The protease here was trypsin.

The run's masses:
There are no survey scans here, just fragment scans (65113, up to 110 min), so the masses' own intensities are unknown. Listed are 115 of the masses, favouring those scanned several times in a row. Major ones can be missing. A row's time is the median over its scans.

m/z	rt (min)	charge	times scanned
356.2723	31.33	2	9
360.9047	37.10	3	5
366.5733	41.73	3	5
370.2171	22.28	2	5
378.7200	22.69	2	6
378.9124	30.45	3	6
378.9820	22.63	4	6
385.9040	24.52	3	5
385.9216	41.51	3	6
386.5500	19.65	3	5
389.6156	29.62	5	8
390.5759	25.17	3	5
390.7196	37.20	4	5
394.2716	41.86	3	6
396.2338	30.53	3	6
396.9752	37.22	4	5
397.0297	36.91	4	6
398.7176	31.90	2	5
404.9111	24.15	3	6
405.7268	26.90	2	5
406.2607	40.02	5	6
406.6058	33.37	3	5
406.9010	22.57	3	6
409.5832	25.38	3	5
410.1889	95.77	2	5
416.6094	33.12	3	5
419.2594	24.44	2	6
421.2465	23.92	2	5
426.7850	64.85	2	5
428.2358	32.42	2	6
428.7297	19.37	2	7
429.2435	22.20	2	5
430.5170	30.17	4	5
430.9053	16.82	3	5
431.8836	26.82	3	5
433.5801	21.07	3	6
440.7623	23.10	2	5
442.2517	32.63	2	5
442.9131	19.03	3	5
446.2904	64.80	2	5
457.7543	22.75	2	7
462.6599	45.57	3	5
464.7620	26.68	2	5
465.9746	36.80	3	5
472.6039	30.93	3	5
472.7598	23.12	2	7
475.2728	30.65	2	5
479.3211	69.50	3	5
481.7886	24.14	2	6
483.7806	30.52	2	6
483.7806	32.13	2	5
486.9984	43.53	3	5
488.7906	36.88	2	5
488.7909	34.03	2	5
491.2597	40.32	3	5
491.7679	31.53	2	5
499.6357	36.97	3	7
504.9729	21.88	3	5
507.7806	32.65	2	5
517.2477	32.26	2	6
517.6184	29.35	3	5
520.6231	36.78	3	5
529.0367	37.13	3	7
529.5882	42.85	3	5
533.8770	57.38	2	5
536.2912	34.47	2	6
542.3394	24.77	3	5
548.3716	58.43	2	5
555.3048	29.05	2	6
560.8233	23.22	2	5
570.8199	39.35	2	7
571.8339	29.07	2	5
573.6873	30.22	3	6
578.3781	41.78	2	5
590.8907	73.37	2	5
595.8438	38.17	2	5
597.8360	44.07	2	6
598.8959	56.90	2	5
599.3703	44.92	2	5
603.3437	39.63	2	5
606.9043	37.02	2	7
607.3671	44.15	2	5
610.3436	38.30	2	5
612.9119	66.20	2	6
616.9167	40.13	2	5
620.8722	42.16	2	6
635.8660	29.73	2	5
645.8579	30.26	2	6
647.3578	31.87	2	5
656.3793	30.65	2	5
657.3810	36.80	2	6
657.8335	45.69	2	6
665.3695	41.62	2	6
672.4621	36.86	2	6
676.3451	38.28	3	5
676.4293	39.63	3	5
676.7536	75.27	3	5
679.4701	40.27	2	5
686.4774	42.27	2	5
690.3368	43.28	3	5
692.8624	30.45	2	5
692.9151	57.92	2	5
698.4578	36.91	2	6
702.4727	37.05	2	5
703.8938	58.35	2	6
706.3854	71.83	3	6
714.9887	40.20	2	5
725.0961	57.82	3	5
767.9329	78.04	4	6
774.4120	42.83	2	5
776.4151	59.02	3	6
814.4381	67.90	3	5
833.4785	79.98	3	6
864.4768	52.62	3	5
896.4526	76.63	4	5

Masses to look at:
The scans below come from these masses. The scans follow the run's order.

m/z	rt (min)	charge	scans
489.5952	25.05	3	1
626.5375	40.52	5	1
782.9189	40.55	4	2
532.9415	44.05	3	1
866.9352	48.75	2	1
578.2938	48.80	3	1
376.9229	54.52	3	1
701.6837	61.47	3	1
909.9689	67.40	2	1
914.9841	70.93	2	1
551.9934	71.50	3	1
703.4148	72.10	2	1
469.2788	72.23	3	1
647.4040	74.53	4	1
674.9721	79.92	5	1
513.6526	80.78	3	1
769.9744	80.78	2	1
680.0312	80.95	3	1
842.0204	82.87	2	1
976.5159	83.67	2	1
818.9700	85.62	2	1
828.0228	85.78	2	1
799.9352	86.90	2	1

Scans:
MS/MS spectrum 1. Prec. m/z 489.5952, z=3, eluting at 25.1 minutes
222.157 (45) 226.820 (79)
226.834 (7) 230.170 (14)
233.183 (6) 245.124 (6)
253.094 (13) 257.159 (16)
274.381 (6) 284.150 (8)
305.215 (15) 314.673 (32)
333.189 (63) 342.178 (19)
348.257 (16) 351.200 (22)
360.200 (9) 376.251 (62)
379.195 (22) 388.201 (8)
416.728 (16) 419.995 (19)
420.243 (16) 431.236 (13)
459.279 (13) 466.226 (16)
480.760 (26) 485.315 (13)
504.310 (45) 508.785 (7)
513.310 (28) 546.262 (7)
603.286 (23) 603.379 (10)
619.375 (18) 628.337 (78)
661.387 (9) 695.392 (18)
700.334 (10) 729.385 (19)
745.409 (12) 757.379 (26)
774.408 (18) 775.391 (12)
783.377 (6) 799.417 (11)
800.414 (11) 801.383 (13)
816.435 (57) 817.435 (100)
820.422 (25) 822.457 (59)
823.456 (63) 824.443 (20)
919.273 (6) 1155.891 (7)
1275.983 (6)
Likeliest peptide: unidentified

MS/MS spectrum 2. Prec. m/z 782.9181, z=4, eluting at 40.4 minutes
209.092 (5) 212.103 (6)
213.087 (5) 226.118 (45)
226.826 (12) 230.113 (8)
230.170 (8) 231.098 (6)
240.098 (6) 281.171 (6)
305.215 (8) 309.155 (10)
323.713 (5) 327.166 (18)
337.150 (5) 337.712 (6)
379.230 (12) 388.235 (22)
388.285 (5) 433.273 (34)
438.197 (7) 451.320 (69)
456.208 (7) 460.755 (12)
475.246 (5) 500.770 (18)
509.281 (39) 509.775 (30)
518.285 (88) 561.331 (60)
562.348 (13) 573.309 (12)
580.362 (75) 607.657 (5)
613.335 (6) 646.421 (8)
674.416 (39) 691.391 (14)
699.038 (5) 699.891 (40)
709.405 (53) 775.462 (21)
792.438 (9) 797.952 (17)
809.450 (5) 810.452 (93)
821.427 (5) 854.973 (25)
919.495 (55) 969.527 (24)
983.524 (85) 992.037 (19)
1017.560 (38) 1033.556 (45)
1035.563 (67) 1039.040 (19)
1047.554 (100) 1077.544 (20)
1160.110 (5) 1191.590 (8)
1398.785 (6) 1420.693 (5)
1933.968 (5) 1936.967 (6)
Likeliest peptide: [TMTpro]-QQITQNPQRPVNEQQPQTEEK[TMTpro] (confidence 99%)
Matched peaks: 451.320 (y1) | 580.362 (y2) | 709.405 (y3) | 810.452 (y4) | 1035.563 (y6) | 518.285 (y6^2+) | 433.273 (b1) | 561.331 (b2) | 674.416 (b3) | 775.462 (b4) | 1017.560 (b6) | 1398.785 (b9) | 699.891 (b9^2+) | 797.952 (b11^2+) | 854.973 (b12^2+) | 919.495 (b13^2+) | 983.524 (b14^2+) | 1047.554 (b15^2+) | 1160.110 (b17^2+) | 562.348 (y2-18) | 691.391 (y3-18) | 792.438 (y4-18) | 460.755 (y5-18^2+) | 509.281 (y6-18^2+) | 509.775 (y6-17^2+) | 573.309 (y7-18^2+) | 1039.040 (b15-17^2+) | 646.421 (a3) | 212.103 (internal NP) | 213.087 (internal TE-18) | 226.118 (internal PQ) | 230.113 (internal TQ) | 231.098 (internal TE) | 309.155 (internal PQT-18) | 327.166 (internal PQT) | 456.208 (internal PQTE) | 305.215 (cleaved tag)

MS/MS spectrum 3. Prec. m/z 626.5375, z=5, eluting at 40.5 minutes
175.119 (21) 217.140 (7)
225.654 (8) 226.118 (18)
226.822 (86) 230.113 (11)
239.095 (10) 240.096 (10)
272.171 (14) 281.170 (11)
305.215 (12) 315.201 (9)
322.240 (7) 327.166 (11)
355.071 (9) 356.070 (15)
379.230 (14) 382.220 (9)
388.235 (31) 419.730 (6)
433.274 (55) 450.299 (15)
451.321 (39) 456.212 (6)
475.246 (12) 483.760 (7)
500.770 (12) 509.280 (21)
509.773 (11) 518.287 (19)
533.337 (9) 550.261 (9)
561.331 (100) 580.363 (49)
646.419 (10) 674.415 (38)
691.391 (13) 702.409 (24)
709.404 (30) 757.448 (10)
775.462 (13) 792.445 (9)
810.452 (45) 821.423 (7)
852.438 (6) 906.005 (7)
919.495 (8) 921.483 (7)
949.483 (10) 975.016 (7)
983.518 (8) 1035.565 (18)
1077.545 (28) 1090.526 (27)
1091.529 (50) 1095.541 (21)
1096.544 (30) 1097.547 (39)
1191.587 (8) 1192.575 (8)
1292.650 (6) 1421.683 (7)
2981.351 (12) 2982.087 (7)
Same neutral mass as scan 2, at another charge and at about the same time. Shared peaks include scan 2's b13^2+, b14^2+, y1, y2, y3, y4, y6 and y6^2+.
Likeliest peptide: [TMTpro]-QQITQNPQRPVNEQQPQTEEK[TMTpro] (confidence 99%)
Matched peaks: 451.321 (y1) | 580.363 (y2) | 709.404 (y3) | 810.452 (y4) | 1035.565 (y6) | 518.287 (y6^2+) | 433.274 (b1) | 561.331 (b2) | 674.415 (b3) | 775.462 (b4) | 919.495 (b13^2+) | 983.518 (b14^2+) | 691.391 (y3-18) | 792.445 (y4-18) | 921.483 (y5-17) | 509.280 (y6-18^2+) | 509.773 (y6-17^2+) | 757.448 (b4-18) | 975.016 (b14-17^2+) | 533.337 (a2) | 646.419 (a3) | 226.118 (internal PQ) | 230.113 (internal TQ) | 327.166 (internal PQT) | 382.220 (internal PQR) | 456.212 (internal PQTE) | 305.215 (cleaved tag)

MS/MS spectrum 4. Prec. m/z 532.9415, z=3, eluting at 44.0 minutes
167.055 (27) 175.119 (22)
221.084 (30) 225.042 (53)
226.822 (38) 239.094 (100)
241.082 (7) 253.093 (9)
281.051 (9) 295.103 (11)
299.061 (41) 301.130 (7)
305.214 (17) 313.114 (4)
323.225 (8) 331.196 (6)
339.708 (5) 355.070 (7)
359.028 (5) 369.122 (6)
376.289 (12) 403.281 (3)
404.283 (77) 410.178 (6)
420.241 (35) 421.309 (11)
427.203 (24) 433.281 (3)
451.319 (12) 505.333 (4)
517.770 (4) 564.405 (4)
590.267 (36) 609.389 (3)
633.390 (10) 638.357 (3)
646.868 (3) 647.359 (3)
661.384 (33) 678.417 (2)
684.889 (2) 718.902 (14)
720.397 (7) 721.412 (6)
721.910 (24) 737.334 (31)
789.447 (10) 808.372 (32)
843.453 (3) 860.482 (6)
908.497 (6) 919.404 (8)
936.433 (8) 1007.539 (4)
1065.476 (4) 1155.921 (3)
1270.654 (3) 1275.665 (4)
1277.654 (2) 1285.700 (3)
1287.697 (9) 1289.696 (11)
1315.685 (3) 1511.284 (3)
Likeliest peptide: [TMTpro]-VQEQAFYHDR (confidence 99%)
Matched peaks: 175.119 (y1) | 427.203 (y3) | 590.267 (y4) | 737.334 (y5) | 808.372 (y6) | 936.433 (y7) | 1065.476 (y8) | 404.283 (b1) | 661.384 (b3) | 789.447 (b4) | 860.482 (b5) | 1007.539 (b6) | 410.178 (y3-17) | 919.404 (y7-17) | 843.453 (b5-17) | 376.289 (a1) | 633.390 (a3) | 305.214 (cleaved tag)

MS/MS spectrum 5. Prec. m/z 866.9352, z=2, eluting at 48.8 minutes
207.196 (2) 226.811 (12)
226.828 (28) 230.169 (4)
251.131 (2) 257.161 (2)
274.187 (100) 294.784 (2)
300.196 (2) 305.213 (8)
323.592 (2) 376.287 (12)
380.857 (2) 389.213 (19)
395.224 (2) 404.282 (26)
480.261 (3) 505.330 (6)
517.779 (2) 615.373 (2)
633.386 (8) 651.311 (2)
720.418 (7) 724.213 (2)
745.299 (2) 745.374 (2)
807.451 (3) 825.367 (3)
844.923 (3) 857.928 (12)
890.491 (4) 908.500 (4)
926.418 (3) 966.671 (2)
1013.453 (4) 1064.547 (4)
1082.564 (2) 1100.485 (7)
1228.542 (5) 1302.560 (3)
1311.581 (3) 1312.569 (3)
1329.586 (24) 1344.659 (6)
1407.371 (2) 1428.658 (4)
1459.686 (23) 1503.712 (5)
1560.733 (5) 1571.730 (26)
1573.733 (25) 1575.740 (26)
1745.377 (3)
Likeliest peptide: [TMTpro]-VTQSSTSSFDDVR (confidence 99%)
Matched peaks: 274.187 (y2) | 389.213 (y3) | 651.311 (y5) | 825.367 (y7) | 926.418 (y8) | 1013.453 (y9) | 1100.485 (y10) | 1228.542 (y11) | 1329.586 (y12) | 404.282 (b1) | 505.330 (b2) | 633.386 (b3) | 720.418 (b4) | 807.451 (b5) | 908.500 (b6) | 1082.564 (b8) | 1344.659 (b10) | 1459.686 (b11) | 257.161 (y2-17) | 1311.581 (y12-18) | 1312.569 (y12-17) | 615.373 (b3-18) | 890.491 (b6-18) | 1064.547 (b8-18) | 376.287 (a1) | 857.928 (prec-18^2+) | 305.213 (cleaved tag)

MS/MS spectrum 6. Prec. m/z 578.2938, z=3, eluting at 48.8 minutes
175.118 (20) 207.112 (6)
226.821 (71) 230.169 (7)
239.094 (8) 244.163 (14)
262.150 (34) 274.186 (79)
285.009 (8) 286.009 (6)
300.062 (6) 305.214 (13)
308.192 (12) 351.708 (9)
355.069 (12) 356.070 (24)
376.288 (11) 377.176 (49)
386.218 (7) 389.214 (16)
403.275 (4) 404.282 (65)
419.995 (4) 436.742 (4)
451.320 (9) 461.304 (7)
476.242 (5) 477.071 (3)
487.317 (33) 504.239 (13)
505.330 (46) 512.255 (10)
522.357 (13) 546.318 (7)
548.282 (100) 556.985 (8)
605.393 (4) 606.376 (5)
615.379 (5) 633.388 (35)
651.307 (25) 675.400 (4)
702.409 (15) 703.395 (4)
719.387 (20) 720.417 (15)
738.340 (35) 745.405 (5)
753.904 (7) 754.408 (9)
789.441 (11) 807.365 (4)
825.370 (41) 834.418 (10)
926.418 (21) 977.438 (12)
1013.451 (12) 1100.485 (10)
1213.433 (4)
The same neutral mass as scan 5, at another charge and at about the same time. Recurring here: scan 5's b4, y2, y3, y5, y7, y8, y9 and y10.
Likeliest peptide: [TMTpro]-VTQSSTSSFDDVR (confidence 99%)
Matched peaks: 175.118 (y1) | 274.186 (y2) | 389.214 (y3) | 504.239 (y4) | 651.307 (y5) | 738.340 (y6) | 825.370 (y7) | 926.418 (y8) | 1013.451 (y9) | 1100.485 (y10) | 404.282 (b1) | 505.330 (b2) | 633.388 (b3) | 720.417 (b4) | 807.365 (y7-18) | 487.317 (b2-18) | 615.379 (b3-18) | 702.409 (b4-18) | 703.395 (b4-17) | 789.441 (b5-18) | 376.288 (a1) | 605.393 (a3) | 305.214 (cleaved tag)

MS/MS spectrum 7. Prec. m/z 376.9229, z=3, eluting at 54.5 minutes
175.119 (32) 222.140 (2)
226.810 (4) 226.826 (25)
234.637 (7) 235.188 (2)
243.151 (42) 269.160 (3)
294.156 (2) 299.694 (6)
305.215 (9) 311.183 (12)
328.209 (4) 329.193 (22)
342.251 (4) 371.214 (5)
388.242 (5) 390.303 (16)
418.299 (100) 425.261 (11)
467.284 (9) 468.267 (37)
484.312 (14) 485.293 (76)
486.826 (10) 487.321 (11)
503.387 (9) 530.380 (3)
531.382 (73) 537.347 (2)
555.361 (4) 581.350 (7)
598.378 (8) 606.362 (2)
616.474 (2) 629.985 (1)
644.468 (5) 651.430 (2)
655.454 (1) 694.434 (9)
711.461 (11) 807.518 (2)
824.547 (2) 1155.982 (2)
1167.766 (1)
Likeliest peptide: [TMTpro]-LLIPGRR (confidence 85%)
Matched peaks: 175.119 (y1) | 388.242 (y3) | 485.293 (y4) | 243.151 (y4^2+) | 598.378 (y5) | 299.694 (y5^2+) | 711.461 (y6) | 418.299 (b1) | 531.382 (b2) | 644.468 (b3) | 371.214 (y3-17) | 467.284 (y4-18) | 468.267 (y4-17) | 234.637 (y4-17^2+) | 581.350 (y5-17) | 694.434 (y6-17) | 390.303 (a1) | 503.387 (a2) | 616.474 (a3) | 311.183 (internal PGR) | 305.215 (cleaved tag)

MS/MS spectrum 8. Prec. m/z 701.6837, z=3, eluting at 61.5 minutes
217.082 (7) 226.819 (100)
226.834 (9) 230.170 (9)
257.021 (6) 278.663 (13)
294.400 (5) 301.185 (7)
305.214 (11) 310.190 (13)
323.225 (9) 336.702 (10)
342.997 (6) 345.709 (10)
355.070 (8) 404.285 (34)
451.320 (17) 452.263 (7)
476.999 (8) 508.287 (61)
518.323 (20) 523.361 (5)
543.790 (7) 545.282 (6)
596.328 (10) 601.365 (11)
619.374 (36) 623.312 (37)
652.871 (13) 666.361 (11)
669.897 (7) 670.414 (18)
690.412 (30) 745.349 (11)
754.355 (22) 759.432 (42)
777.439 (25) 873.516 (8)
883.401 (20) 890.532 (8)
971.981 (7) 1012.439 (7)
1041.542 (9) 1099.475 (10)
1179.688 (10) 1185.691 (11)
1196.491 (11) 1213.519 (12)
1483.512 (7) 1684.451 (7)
Likeliest peptide: [TMTpro]-VNTASLNSEEMN[Deamidated]GLYR (confidence 99%)
Matched peaks: 508.287 (y4) | 623.312 (y5) | 754.355 (y6) | 883.401 (y7) | 1012.439 (y8) | 1099.475 (y9) | 1213.519 (y10) | 404.285 (b1) | 518.323 (b2) | 619.374 (b3) | 690.412 (b4) | 777.439 (b5) | 890.532 (b6) | 1196.491 (y10-17) | 601.365 (b3-18) | 759.432 (b5-18) | 217.082 (internal SE) | 305.214 (cleaved tag)

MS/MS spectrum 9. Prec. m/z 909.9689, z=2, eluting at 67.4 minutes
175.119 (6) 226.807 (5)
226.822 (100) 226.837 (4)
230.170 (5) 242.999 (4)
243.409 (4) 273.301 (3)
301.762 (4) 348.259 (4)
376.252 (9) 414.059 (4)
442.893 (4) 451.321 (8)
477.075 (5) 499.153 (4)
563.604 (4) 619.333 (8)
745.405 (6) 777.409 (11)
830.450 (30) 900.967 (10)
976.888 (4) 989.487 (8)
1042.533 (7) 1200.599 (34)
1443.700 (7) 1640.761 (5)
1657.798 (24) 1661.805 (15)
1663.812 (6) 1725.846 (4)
Likeliest peptide: [TMTpro]-AQDGTPDWNIIER (confidence 45%); else [TMTpro]-AQDGTPDWNLIER (confidence 45%)
Leucine and isoleucine cannot be told apart here.
Matched peaks for the leading candidate: 175.119 (y1) | 830.450 (y6) | 1042.533 (y8) | 1200.599 (y10) | 1443.700 (y12) | 376.252 (b1) | 619.333 (b3) | 777.409 (b5) | 989.487 (b7) | 348.259 (a1) | 900.967 (prec-18^2+)

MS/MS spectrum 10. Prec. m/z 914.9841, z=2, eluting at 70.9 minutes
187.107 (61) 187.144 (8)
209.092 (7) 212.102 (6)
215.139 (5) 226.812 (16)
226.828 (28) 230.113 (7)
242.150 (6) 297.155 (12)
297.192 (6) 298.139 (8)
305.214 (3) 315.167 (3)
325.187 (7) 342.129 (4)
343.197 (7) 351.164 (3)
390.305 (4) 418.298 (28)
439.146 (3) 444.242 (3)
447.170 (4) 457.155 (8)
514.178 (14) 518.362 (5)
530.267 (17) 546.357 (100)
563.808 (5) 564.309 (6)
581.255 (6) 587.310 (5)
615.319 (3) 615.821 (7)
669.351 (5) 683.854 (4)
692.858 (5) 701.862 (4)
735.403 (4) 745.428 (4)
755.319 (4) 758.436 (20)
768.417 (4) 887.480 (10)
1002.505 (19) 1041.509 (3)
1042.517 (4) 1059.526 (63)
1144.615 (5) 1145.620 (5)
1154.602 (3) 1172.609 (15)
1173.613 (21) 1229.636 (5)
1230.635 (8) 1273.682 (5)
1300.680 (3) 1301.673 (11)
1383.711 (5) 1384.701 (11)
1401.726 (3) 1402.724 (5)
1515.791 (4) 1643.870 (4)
Likeliest peptide: [TMTpro]-LQPDEDGIGATLQPA (confidence 99%)
Matched peaks: 187.107 (y2) | 315.167 (y3) | 418.298 (b1) | 546.357 (b2) | 758.436 (b4) | 887.480 (b5) | 1002.505 (b6) | 1059.526 (b7) | 1172.609 (b8) | 1229.636 (b9) | 1300.680 (b10) | 1401.726 (b11) | 297.155 (y3-18) | 298.139 (y3-17) | 1041.509 (b7-18) | 1154.602 (b8-18) | 1383.711 (b11-18) | 1384.701 (b11-17) | 390.305 (a1) | 518.362 (a2) | 1144.615 (a8) | 187.144 (internal TL-28) | 212.102 (internal GAT-18) | 215.139 (internal TL) | 230.113 (internal GAT) | 242.150 (internal LQ) | 325.187 (internal TLQ-18) | 342.129 (internal PDE) | 343.197 (internal TLQ) | 457.155 (internal PDED) | 514.178 (internal PDEDG) | 305.214 (cleaved tag) | 1145.620 (a8 isotope) | 1173.613 (b8 isotope) | 1230.635 (b9 isotope)

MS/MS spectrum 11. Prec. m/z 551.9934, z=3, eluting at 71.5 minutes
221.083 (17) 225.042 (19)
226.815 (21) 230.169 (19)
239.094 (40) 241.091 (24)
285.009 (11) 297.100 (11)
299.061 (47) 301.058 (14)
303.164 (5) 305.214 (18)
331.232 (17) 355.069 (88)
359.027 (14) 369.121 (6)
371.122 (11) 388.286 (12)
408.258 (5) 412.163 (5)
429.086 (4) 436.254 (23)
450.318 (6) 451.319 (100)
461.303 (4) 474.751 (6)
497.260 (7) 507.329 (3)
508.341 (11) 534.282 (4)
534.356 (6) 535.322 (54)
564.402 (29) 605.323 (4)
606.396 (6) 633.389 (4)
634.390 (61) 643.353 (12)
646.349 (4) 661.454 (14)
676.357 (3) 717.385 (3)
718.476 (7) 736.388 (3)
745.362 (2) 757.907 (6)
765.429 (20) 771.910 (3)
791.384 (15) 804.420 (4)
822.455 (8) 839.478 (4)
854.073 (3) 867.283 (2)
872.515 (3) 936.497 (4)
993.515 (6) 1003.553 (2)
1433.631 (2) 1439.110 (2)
Likeliest peptide: [TMTpro]-MVVMGNGPLK[TMTpro] (confidence 99%)
Matched peaks: 451.319 (y1) | 564.402 (y2) | 661.454 (y3) | 331.232 (y3^2+) | 718.476 (y4) | 436.254 (b1) | 535.322 (b2) | 634.390 (b3) | 765.429 (b4) | 822.455 (b5) | 936.497 (b6) | 993.515 (b7) | 872.515 (y6-17) | 1003.553 (y7-17) | 408.258 (a1) | 507.329 (a2) | 606.396 (a3) | 305.214 (cleaved tag)

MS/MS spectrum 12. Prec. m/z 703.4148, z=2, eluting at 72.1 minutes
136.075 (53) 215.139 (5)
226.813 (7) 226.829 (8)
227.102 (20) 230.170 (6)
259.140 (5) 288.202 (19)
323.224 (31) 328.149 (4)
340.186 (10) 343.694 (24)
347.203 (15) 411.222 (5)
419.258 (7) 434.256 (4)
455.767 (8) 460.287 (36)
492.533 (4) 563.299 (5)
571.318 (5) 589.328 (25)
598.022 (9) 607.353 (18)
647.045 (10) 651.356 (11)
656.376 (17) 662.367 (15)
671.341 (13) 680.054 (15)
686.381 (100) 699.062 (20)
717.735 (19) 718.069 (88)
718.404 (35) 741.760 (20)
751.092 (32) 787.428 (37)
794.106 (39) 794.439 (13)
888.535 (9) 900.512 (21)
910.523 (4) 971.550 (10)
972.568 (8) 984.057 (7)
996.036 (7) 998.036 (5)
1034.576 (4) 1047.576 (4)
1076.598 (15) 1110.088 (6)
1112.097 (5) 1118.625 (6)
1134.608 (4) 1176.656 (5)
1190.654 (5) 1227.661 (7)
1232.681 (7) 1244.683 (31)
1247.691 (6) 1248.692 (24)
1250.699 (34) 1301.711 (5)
Likeliest peptide: [TMTpro]-EEVLLTEIR (confidence 90%)
Matched peaks: 288.202 (y2) | 972.568 (y8) | 434.256 (b1) | 563.299 (b2) | 662.367 (b3) | 888.535 (b5) | 1118.625 (b7)

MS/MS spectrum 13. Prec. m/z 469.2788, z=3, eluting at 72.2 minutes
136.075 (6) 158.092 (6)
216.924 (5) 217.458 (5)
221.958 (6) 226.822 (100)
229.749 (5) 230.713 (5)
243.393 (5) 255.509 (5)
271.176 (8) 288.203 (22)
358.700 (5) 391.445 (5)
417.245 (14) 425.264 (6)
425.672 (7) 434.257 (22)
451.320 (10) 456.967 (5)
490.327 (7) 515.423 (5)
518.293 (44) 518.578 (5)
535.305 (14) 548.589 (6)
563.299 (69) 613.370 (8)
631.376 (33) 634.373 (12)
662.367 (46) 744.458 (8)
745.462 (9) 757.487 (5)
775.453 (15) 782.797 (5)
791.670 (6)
Same neutral mass as scan 12, at another charge and at about the same time. Recurring here: that scan's b1, b2, b3 and y2.
Likeliest peptide: [TMTpro]-EEVLLTEIR (confidence 99%)
Matched peaks: 288.203 (y2) | 417.245 (y3) | 518.293 (y4) | 631.376 (y5) | 744.458 (y6) | 434.257 (b1) | 563.299 (b2) | 662.367 (b3) | 775.453 (b4) | 158.092 (y1-17) | 271.176 (y2-17) | 613.370 (y5-18) | 535.305 (a2) | 634.373 (a3)

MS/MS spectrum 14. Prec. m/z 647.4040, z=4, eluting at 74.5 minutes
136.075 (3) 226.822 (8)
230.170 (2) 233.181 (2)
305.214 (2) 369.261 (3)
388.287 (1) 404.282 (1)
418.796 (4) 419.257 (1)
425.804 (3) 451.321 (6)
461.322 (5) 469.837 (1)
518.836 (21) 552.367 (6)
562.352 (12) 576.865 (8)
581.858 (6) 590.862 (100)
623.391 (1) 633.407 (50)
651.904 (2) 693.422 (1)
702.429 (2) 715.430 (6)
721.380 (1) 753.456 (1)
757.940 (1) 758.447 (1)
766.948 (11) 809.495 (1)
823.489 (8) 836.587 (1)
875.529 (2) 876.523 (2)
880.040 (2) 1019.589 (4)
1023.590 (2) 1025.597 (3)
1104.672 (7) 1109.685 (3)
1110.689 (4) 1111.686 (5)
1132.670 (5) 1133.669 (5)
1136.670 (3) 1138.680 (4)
Likeliest peptide: [TMTpro]-VK[TMTpro]PPQSGTELLLYTK[TMTpro] (confidence 90%)
Matched peaks: 451.321 (y1) | 552.367 (y2) | 715.430 (y3) | 404.282 (b1) | 836.587 (b2) | 418.796 (b2^2+) | 623.391 (b6^2+) | 651.904 (b7^2+) | 702.429 (b8^2+) | 766.948 (b9^2+) | 823.489 (b10^2+) | 880.040 (b11^2+) | 518.836 (y6-18^2+) | 693.422 (b8-18^2+) | 757.940 (b9-18^2+) | 136.075 (Imm-Y) | 305.214 (cleaved tag) | 758.447 (b9-18^2+ isotope)

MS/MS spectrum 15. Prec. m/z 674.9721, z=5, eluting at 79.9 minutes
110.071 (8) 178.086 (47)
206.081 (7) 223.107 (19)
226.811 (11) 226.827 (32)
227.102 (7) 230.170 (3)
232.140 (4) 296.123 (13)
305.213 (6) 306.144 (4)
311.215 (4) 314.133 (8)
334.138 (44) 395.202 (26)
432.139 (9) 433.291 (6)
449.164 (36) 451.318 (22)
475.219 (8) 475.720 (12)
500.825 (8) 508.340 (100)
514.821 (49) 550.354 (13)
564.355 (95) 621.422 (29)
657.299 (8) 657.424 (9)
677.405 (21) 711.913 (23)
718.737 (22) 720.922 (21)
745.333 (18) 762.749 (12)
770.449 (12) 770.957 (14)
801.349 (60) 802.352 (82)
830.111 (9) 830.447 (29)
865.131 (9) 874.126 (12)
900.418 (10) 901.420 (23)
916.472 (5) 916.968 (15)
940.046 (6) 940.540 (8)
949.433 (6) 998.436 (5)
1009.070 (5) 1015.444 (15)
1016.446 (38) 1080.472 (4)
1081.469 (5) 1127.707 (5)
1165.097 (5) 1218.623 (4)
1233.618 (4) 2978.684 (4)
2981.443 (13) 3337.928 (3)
Likeliest peptide: [TMTpro]-K[TMTpro]AGYVPESVPLEHHMFGMMLGK[TMTpro] (confidence 99%)
Matched peaks: 451.318 (y1) | 508.340 (y2) | 621.422 (y3) | 311.215 (y3^2+) | 940.540 (y6) | 1218.623 (y8) | 916.472 (y13^2+) | 433.291 (b3^2+) | 514.821 (b4^2+) | 1127.707 (b5) | 564.355 (b5^2+) | 677.405 (b7^2+) | 720.922 (b8^2+) | 770.449 (b9^2+) | 940.046 (b12^2+) | 830.111 (b17^3+) | 711.913 (b8-18^2+) | 296.123 (internal PES-18) | 314.133 (internal PES) | 110.071 (Imm-H) | 305.213 (cleaved tag) | 770.957 (b9^2+ isotope)

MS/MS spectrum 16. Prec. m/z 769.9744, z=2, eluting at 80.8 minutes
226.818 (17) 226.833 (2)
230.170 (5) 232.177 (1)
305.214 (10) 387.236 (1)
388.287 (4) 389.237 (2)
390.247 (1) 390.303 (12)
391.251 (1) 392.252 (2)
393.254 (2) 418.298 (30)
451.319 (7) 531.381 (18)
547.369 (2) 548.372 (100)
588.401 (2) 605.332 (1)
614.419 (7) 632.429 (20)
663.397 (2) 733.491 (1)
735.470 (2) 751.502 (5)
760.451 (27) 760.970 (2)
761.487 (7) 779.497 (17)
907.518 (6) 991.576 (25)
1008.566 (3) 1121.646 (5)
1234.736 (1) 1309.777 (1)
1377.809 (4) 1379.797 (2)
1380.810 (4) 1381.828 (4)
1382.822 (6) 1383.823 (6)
Likeliest peptide: [TMTpro]-ILTFPDPK[TMTpro] (confidence 99%)
Matched peaks: 451.319 (y1) | 548.372 (y2) | 663.397 (y3) | 760.451 (y4) | 907.518 (y5) | 1008.566 (y6) | 1121.646 (y7) | 418.298 (b1) | 531.381 (b2) | 632.429 (b3) | 779.497 (b4) | 991.576 (b6) | 614.419 (b3-18) | 761.487 (b4-18) | 390.303 (a1) | 751.502 (a4) | 760.970 (prec-18^2+) | 305.214 (cleaved tag)

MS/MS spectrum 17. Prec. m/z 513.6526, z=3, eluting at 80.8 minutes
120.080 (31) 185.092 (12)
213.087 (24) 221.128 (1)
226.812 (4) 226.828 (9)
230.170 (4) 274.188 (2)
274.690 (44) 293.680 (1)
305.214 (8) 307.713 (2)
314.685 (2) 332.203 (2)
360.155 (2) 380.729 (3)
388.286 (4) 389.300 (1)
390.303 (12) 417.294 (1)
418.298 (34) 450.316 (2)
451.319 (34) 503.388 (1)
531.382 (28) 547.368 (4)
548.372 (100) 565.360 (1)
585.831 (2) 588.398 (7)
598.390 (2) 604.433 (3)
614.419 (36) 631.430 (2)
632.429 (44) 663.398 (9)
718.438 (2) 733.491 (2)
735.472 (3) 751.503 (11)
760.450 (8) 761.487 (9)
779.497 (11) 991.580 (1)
Same neutral mass as scan 16, in a different charge state and at about the same time. Shared peaks include that scan's b2, b3, b4, b6, y1, y2, y3 and y4.
Likeliest peptide: [TMTpro]-ILTFPDPK[TMTpro] (confidence 99%)
Matched peaks: 451.319 (y1) | 548.372 (y2) | 274.690 (y2^2+) | 663.398 (y3) | 332.203 (y3^2+) | 760.450 (y4) | 380.729 (y4^2+) | 418.298 (b1) | 531.382 (b2) | 632.429 (b3) | 779.497 (b4) | 991.580 (b6) | 614.419 (b3-18) | 761.487 (b4-18) | 390.303 (a1) | 503.388 (a2) | 604.433 (a3) | 751.503 (a4) | 185.092 (internal PD-28) | 213.087 (internal PD) | 360.155 (internal FPD) | 120.080 (Imm-F) | 305.214 (cleaved tag)

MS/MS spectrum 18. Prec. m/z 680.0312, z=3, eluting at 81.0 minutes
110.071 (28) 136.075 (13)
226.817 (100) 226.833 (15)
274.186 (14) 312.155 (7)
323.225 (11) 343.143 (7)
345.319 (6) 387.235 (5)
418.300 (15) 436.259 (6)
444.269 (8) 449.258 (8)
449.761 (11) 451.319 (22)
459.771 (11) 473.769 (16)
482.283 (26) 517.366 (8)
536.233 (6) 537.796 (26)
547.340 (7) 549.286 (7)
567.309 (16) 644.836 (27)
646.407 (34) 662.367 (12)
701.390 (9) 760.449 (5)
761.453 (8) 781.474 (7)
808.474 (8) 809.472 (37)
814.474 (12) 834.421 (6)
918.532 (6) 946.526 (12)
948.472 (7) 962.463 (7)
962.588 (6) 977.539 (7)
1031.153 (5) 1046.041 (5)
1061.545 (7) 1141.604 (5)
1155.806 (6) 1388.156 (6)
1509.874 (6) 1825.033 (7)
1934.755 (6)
Likeliest peptide: [TMTpro]-DELGDNLYIAQLDVR (confidence 90%)
Matched peaks: 274.186 (y2) | 701.390 (y6) | 814.474 (y7) | 977.539 (y8) | 549.286 (b2) | 662.367 (b3) | 834.421 (b5) | 948.472 (b6) | 1061.545 (b7) | 136.075 (Imm-Y)

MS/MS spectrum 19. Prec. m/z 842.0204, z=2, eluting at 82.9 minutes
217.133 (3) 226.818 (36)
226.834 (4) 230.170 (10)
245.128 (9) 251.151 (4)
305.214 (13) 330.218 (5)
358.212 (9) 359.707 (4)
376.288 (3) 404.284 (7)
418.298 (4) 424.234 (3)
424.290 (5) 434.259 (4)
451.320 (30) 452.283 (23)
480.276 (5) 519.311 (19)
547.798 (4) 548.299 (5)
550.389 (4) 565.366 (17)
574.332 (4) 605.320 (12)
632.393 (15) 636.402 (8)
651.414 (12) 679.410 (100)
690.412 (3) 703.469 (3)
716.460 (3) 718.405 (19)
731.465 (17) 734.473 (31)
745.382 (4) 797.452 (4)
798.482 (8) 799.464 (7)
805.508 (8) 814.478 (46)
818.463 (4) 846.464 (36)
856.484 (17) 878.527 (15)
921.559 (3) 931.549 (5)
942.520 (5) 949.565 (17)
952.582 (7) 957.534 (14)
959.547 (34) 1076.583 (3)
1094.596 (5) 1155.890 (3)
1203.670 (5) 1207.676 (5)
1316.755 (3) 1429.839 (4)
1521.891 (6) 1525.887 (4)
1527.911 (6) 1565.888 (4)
Likeliest peptide: [TMTpro]-VDLVFAPSVK[TMTpro] (confidence 99%)
Matched peaks: 451.320 (y1) | 550.389 (y2) | 734.473 (y4) | 805.508 (y5) | 952.582 (y6) | 404.284 (b1) | 519.311 (b2) | 632.393 (b3) | 731.465 (b4) | 878.527 (b5) | 949.565 (b6) | 716.460 (y4-18) | 931.549 (b6-18) | 376.288 (a1) | 703.469 (a4) | 305.214 (cleaved tag)

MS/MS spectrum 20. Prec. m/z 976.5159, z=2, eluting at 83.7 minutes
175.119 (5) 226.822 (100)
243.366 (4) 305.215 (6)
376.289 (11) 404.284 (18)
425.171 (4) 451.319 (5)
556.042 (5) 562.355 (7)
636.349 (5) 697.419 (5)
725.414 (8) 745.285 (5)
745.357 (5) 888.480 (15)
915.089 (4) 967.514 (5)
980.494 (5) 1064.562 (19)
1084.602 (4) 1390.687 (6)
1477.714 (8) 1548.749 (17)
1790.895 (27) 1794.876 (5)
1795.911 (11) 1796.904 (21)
Likeliest peptide: [TMTpro]-VASYYPVTMFSQVR (confidence 99%)
Matched peaks: 175.119 (y1) | 636.349 (y5) | 967.514 (y8) | 1064.562 (y9) | 1390.687 (y11) | 1477.714 (y12) | 1548.749 (y13) | 404.284 (b1) | 562.355 (b3) | 725.414 (b4) | 888.480 (b5) | 1084.602 (b7) | 376.289 (a1) | 697.419 (a4) | 305.215 (cleaved tag)

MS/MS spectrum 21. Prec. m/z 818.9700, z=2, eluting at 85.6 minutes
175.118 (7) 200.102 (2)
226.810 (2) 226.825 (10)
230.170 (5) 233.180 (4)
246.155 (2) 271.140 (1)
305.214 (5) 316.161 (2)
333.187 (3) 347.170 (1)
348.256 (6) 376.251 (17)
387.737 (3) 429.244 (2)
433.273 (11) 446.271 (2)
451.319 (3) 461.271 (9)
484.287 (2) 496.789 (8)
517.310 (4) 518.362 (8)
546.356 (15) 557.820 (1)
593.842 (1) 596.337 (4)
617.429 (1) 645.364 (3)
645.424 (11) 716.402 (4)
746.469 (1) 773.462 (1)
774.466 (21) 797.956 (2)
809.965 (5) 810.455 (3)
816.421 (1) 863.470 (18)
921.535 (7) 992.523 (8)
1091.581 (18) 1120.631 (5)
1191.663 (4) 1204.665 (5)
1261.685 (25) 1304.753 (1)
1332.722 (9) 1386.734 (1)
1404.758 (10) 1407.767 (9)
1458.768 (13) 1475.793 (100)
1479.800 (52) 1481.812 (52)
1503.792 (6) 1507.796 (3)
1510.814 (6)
Likeliest peptide: [TMTpro]-AGIVEFAQALSAR (confidence 99%)
Matched peaks: 175.118 (y1) | 246.155 (y2) | 333.187 (y3) | 446.271 (y4) | 517.310 (y5) | 645.364 (y6) | 716.402 (y7) | 863.470 (y8) | 992.523 (y9) | 1091.581 (y10) | 1204.665 (y11) | 1261.685 (y12) | 376.251 (b1) | 433.273 (b2) | 546.356 (b3) | 645.424 (b4) | 774.466 (b5) | 921.535 (b6) | 1120.631 (b8) | 1191.663 (b9) | 1304.753 (b10) | 316.161 (y3-17) | 429.244 (y4-17) | 348.256 (a1) | 518.362 (a3) | 617.429 (a4) | 746.469 (a5) | 809.965 (prec-18^2+) | 810.455 (prec-17^2+) | 271.140 (internal AQA) | 347.170 (internal FAQ) | 305.214 (cleaved tag)

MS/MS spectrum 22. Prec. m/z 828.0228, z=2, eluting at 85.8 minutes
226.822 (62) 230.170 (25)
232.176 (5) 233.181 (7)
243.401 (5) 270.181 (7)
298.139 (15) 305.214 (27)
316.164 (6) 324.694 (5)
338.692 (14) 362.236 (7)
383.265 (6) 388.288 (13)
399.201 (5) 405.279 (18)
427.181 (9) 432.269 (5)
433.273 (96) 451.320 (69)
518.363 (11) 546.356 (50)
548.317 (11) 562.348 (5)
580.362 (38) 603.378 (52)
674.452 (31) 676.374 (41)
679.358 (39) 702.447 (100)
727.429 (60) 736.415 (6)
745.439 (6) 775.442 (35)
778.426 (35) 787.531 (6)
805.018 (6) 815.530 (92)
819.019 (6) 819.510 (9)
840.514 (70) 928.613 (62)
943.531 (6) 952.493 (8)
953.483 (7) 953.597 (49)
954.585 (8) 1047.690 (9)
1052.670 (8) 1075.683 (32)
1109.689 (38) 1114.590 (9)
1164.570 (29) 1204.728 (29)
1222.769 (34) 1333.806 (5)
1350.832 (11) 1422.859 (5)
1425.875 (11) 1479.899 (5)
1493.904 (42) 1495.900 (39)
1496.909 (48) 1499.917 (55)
Likeliest peptide: [TMTpro]-QLGVILFEK[TMTpro] (confidence 99%)
Matched peaks: 451.320 (y1) | 580.362 (y2) | 727.429 (y3) | 840.514 (y4) | 953.597 (y5) | 1052.670 (y6) | 1109.689 (y7) | 1222.769 (y8) | 433.273 (b1) | 546.356 (b2) | 603.378 (b3) | 702.447 (b4) | 815.530 (b5) | 928.613 (b6) | 1075.683 (b7) | 1204.728 (b8) | 562.348 (y2-18) | 405.279 (a1) | 518.363 (a2) | 674.452 (a4) | 787.531 (a5) | 1047.690 (a7) | 819.019 (prec-18^2+) | 819.510 (prec-17^2+) | 270.181 (internal LGV) | 383.265 (internal LGVI) | 305.214 (cleaved tag)

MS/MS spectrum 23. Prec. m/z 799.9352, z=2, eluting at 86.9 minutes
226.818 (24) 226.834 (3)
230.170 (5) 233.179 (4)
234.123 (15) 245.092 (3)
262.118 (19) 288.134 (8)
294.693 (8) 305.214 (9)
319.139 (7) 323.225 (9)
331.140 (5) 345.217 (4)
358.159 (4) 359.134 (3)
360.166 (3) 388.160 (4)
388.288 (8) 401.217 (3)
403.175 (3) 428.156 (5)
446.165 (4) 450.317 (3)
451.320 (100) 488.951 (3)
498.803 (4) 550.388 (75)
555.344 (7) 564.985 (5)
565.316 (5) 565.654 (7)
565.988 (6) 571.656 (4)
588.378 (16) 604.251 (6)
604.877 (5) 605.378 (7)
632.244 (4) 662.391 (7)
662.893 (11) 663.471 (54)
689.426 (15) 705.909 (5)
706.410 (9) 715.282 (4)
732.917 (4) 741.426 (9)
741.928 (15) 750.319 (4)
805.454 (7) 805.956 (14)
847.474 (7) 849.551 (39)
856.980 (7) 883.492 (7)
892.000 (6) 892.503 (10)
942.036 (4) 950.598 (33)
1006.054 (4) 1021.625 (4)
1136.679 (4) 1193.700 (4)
Likeliest peptide: NFGSGWTWLVK[TMTpro] (confidence 99%)
Matched peaks: 451.320 (y1) | 550.388 (y2) | 663.471 (y3) | 849.551 (y4) | 950.598 (y5) | 1136.679 (y6) | 1193.700 (y7) | 262.118 (b2) | 319.139 (b3) | 750.319 (b7) | 245.092 (b2-17) | 388.160 (b4-18) | 446.165 (b5-17) | 632.244 (b6-17) | 234.123 (a2) | 288.134 (internal WT) | 331.140 (internal SGW) | 401.217 (internal TWL) | 305.214 (cleaved tag)

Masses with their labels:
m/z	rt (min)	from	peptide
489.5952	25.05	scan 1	unlabelled
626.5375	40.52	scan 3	[TMTpro]-QQITQNPQRPVNEQQPQTEEK[TMTpro]
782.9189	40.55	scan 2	[TMTpro]-QQITQNPQRPVNEQQPQTEEK[TMTpro]
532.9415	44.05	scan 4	[TMTpro]-VQEQAFYHDR
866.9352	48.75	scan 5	[TMTpro]-VTQSSTSSFDDVR
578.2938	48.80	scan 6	[TMTpro]-VTQSSTSSFDDVR
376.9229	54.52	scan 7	[TMTpro]-LLIPGRR
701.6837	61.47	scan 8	[TMTpro]-VNTASLNSEEMN[Deamidated]GLYR
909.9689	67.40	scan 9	[TMTpro]-AQDGTPDWNIIER (I or L uncertain)
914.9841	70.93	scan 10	[TMTpro]-LQPDEDGIGATLQPA
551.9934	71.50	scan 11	[TMTpro]-MVVMGNGPLK[TMTpro]
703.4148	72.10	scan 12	[TMTpro]-EEVLLTEIR
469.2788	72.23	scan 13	[TMTpro]-EEVLLTEIR
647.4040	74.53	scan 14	[TMTpro]-VK[TMTpro]PPQSGTELLLYTK[TMTpro]
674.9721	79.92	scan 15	[TMTpro]-K[TMTpro]AGYVPESVPLEHHMFGMMLGK[TMTpro]
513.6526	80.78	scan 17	[TMTpro]-ILTFPDPK[TMTpro]
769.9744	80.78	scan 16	[TMTpro]-ILTFPDPK[TMTpro]
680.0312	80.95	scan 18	[TMTpro]-DELGDNLYIAQLDVR
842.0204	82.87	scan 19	[TMTpro]-VDLVFAPSVK[TMTpro]
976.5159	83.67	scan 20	[TMTpro]-VASYYPVTMFSQVR
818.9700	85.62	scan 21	[TMTpro]-AGIVEFAQALSAR
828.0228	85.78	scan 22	[TMTpro]-QLGVILFEK[TMTpro]
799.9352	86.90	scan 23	NFGSGWTWLVK[TMTpro]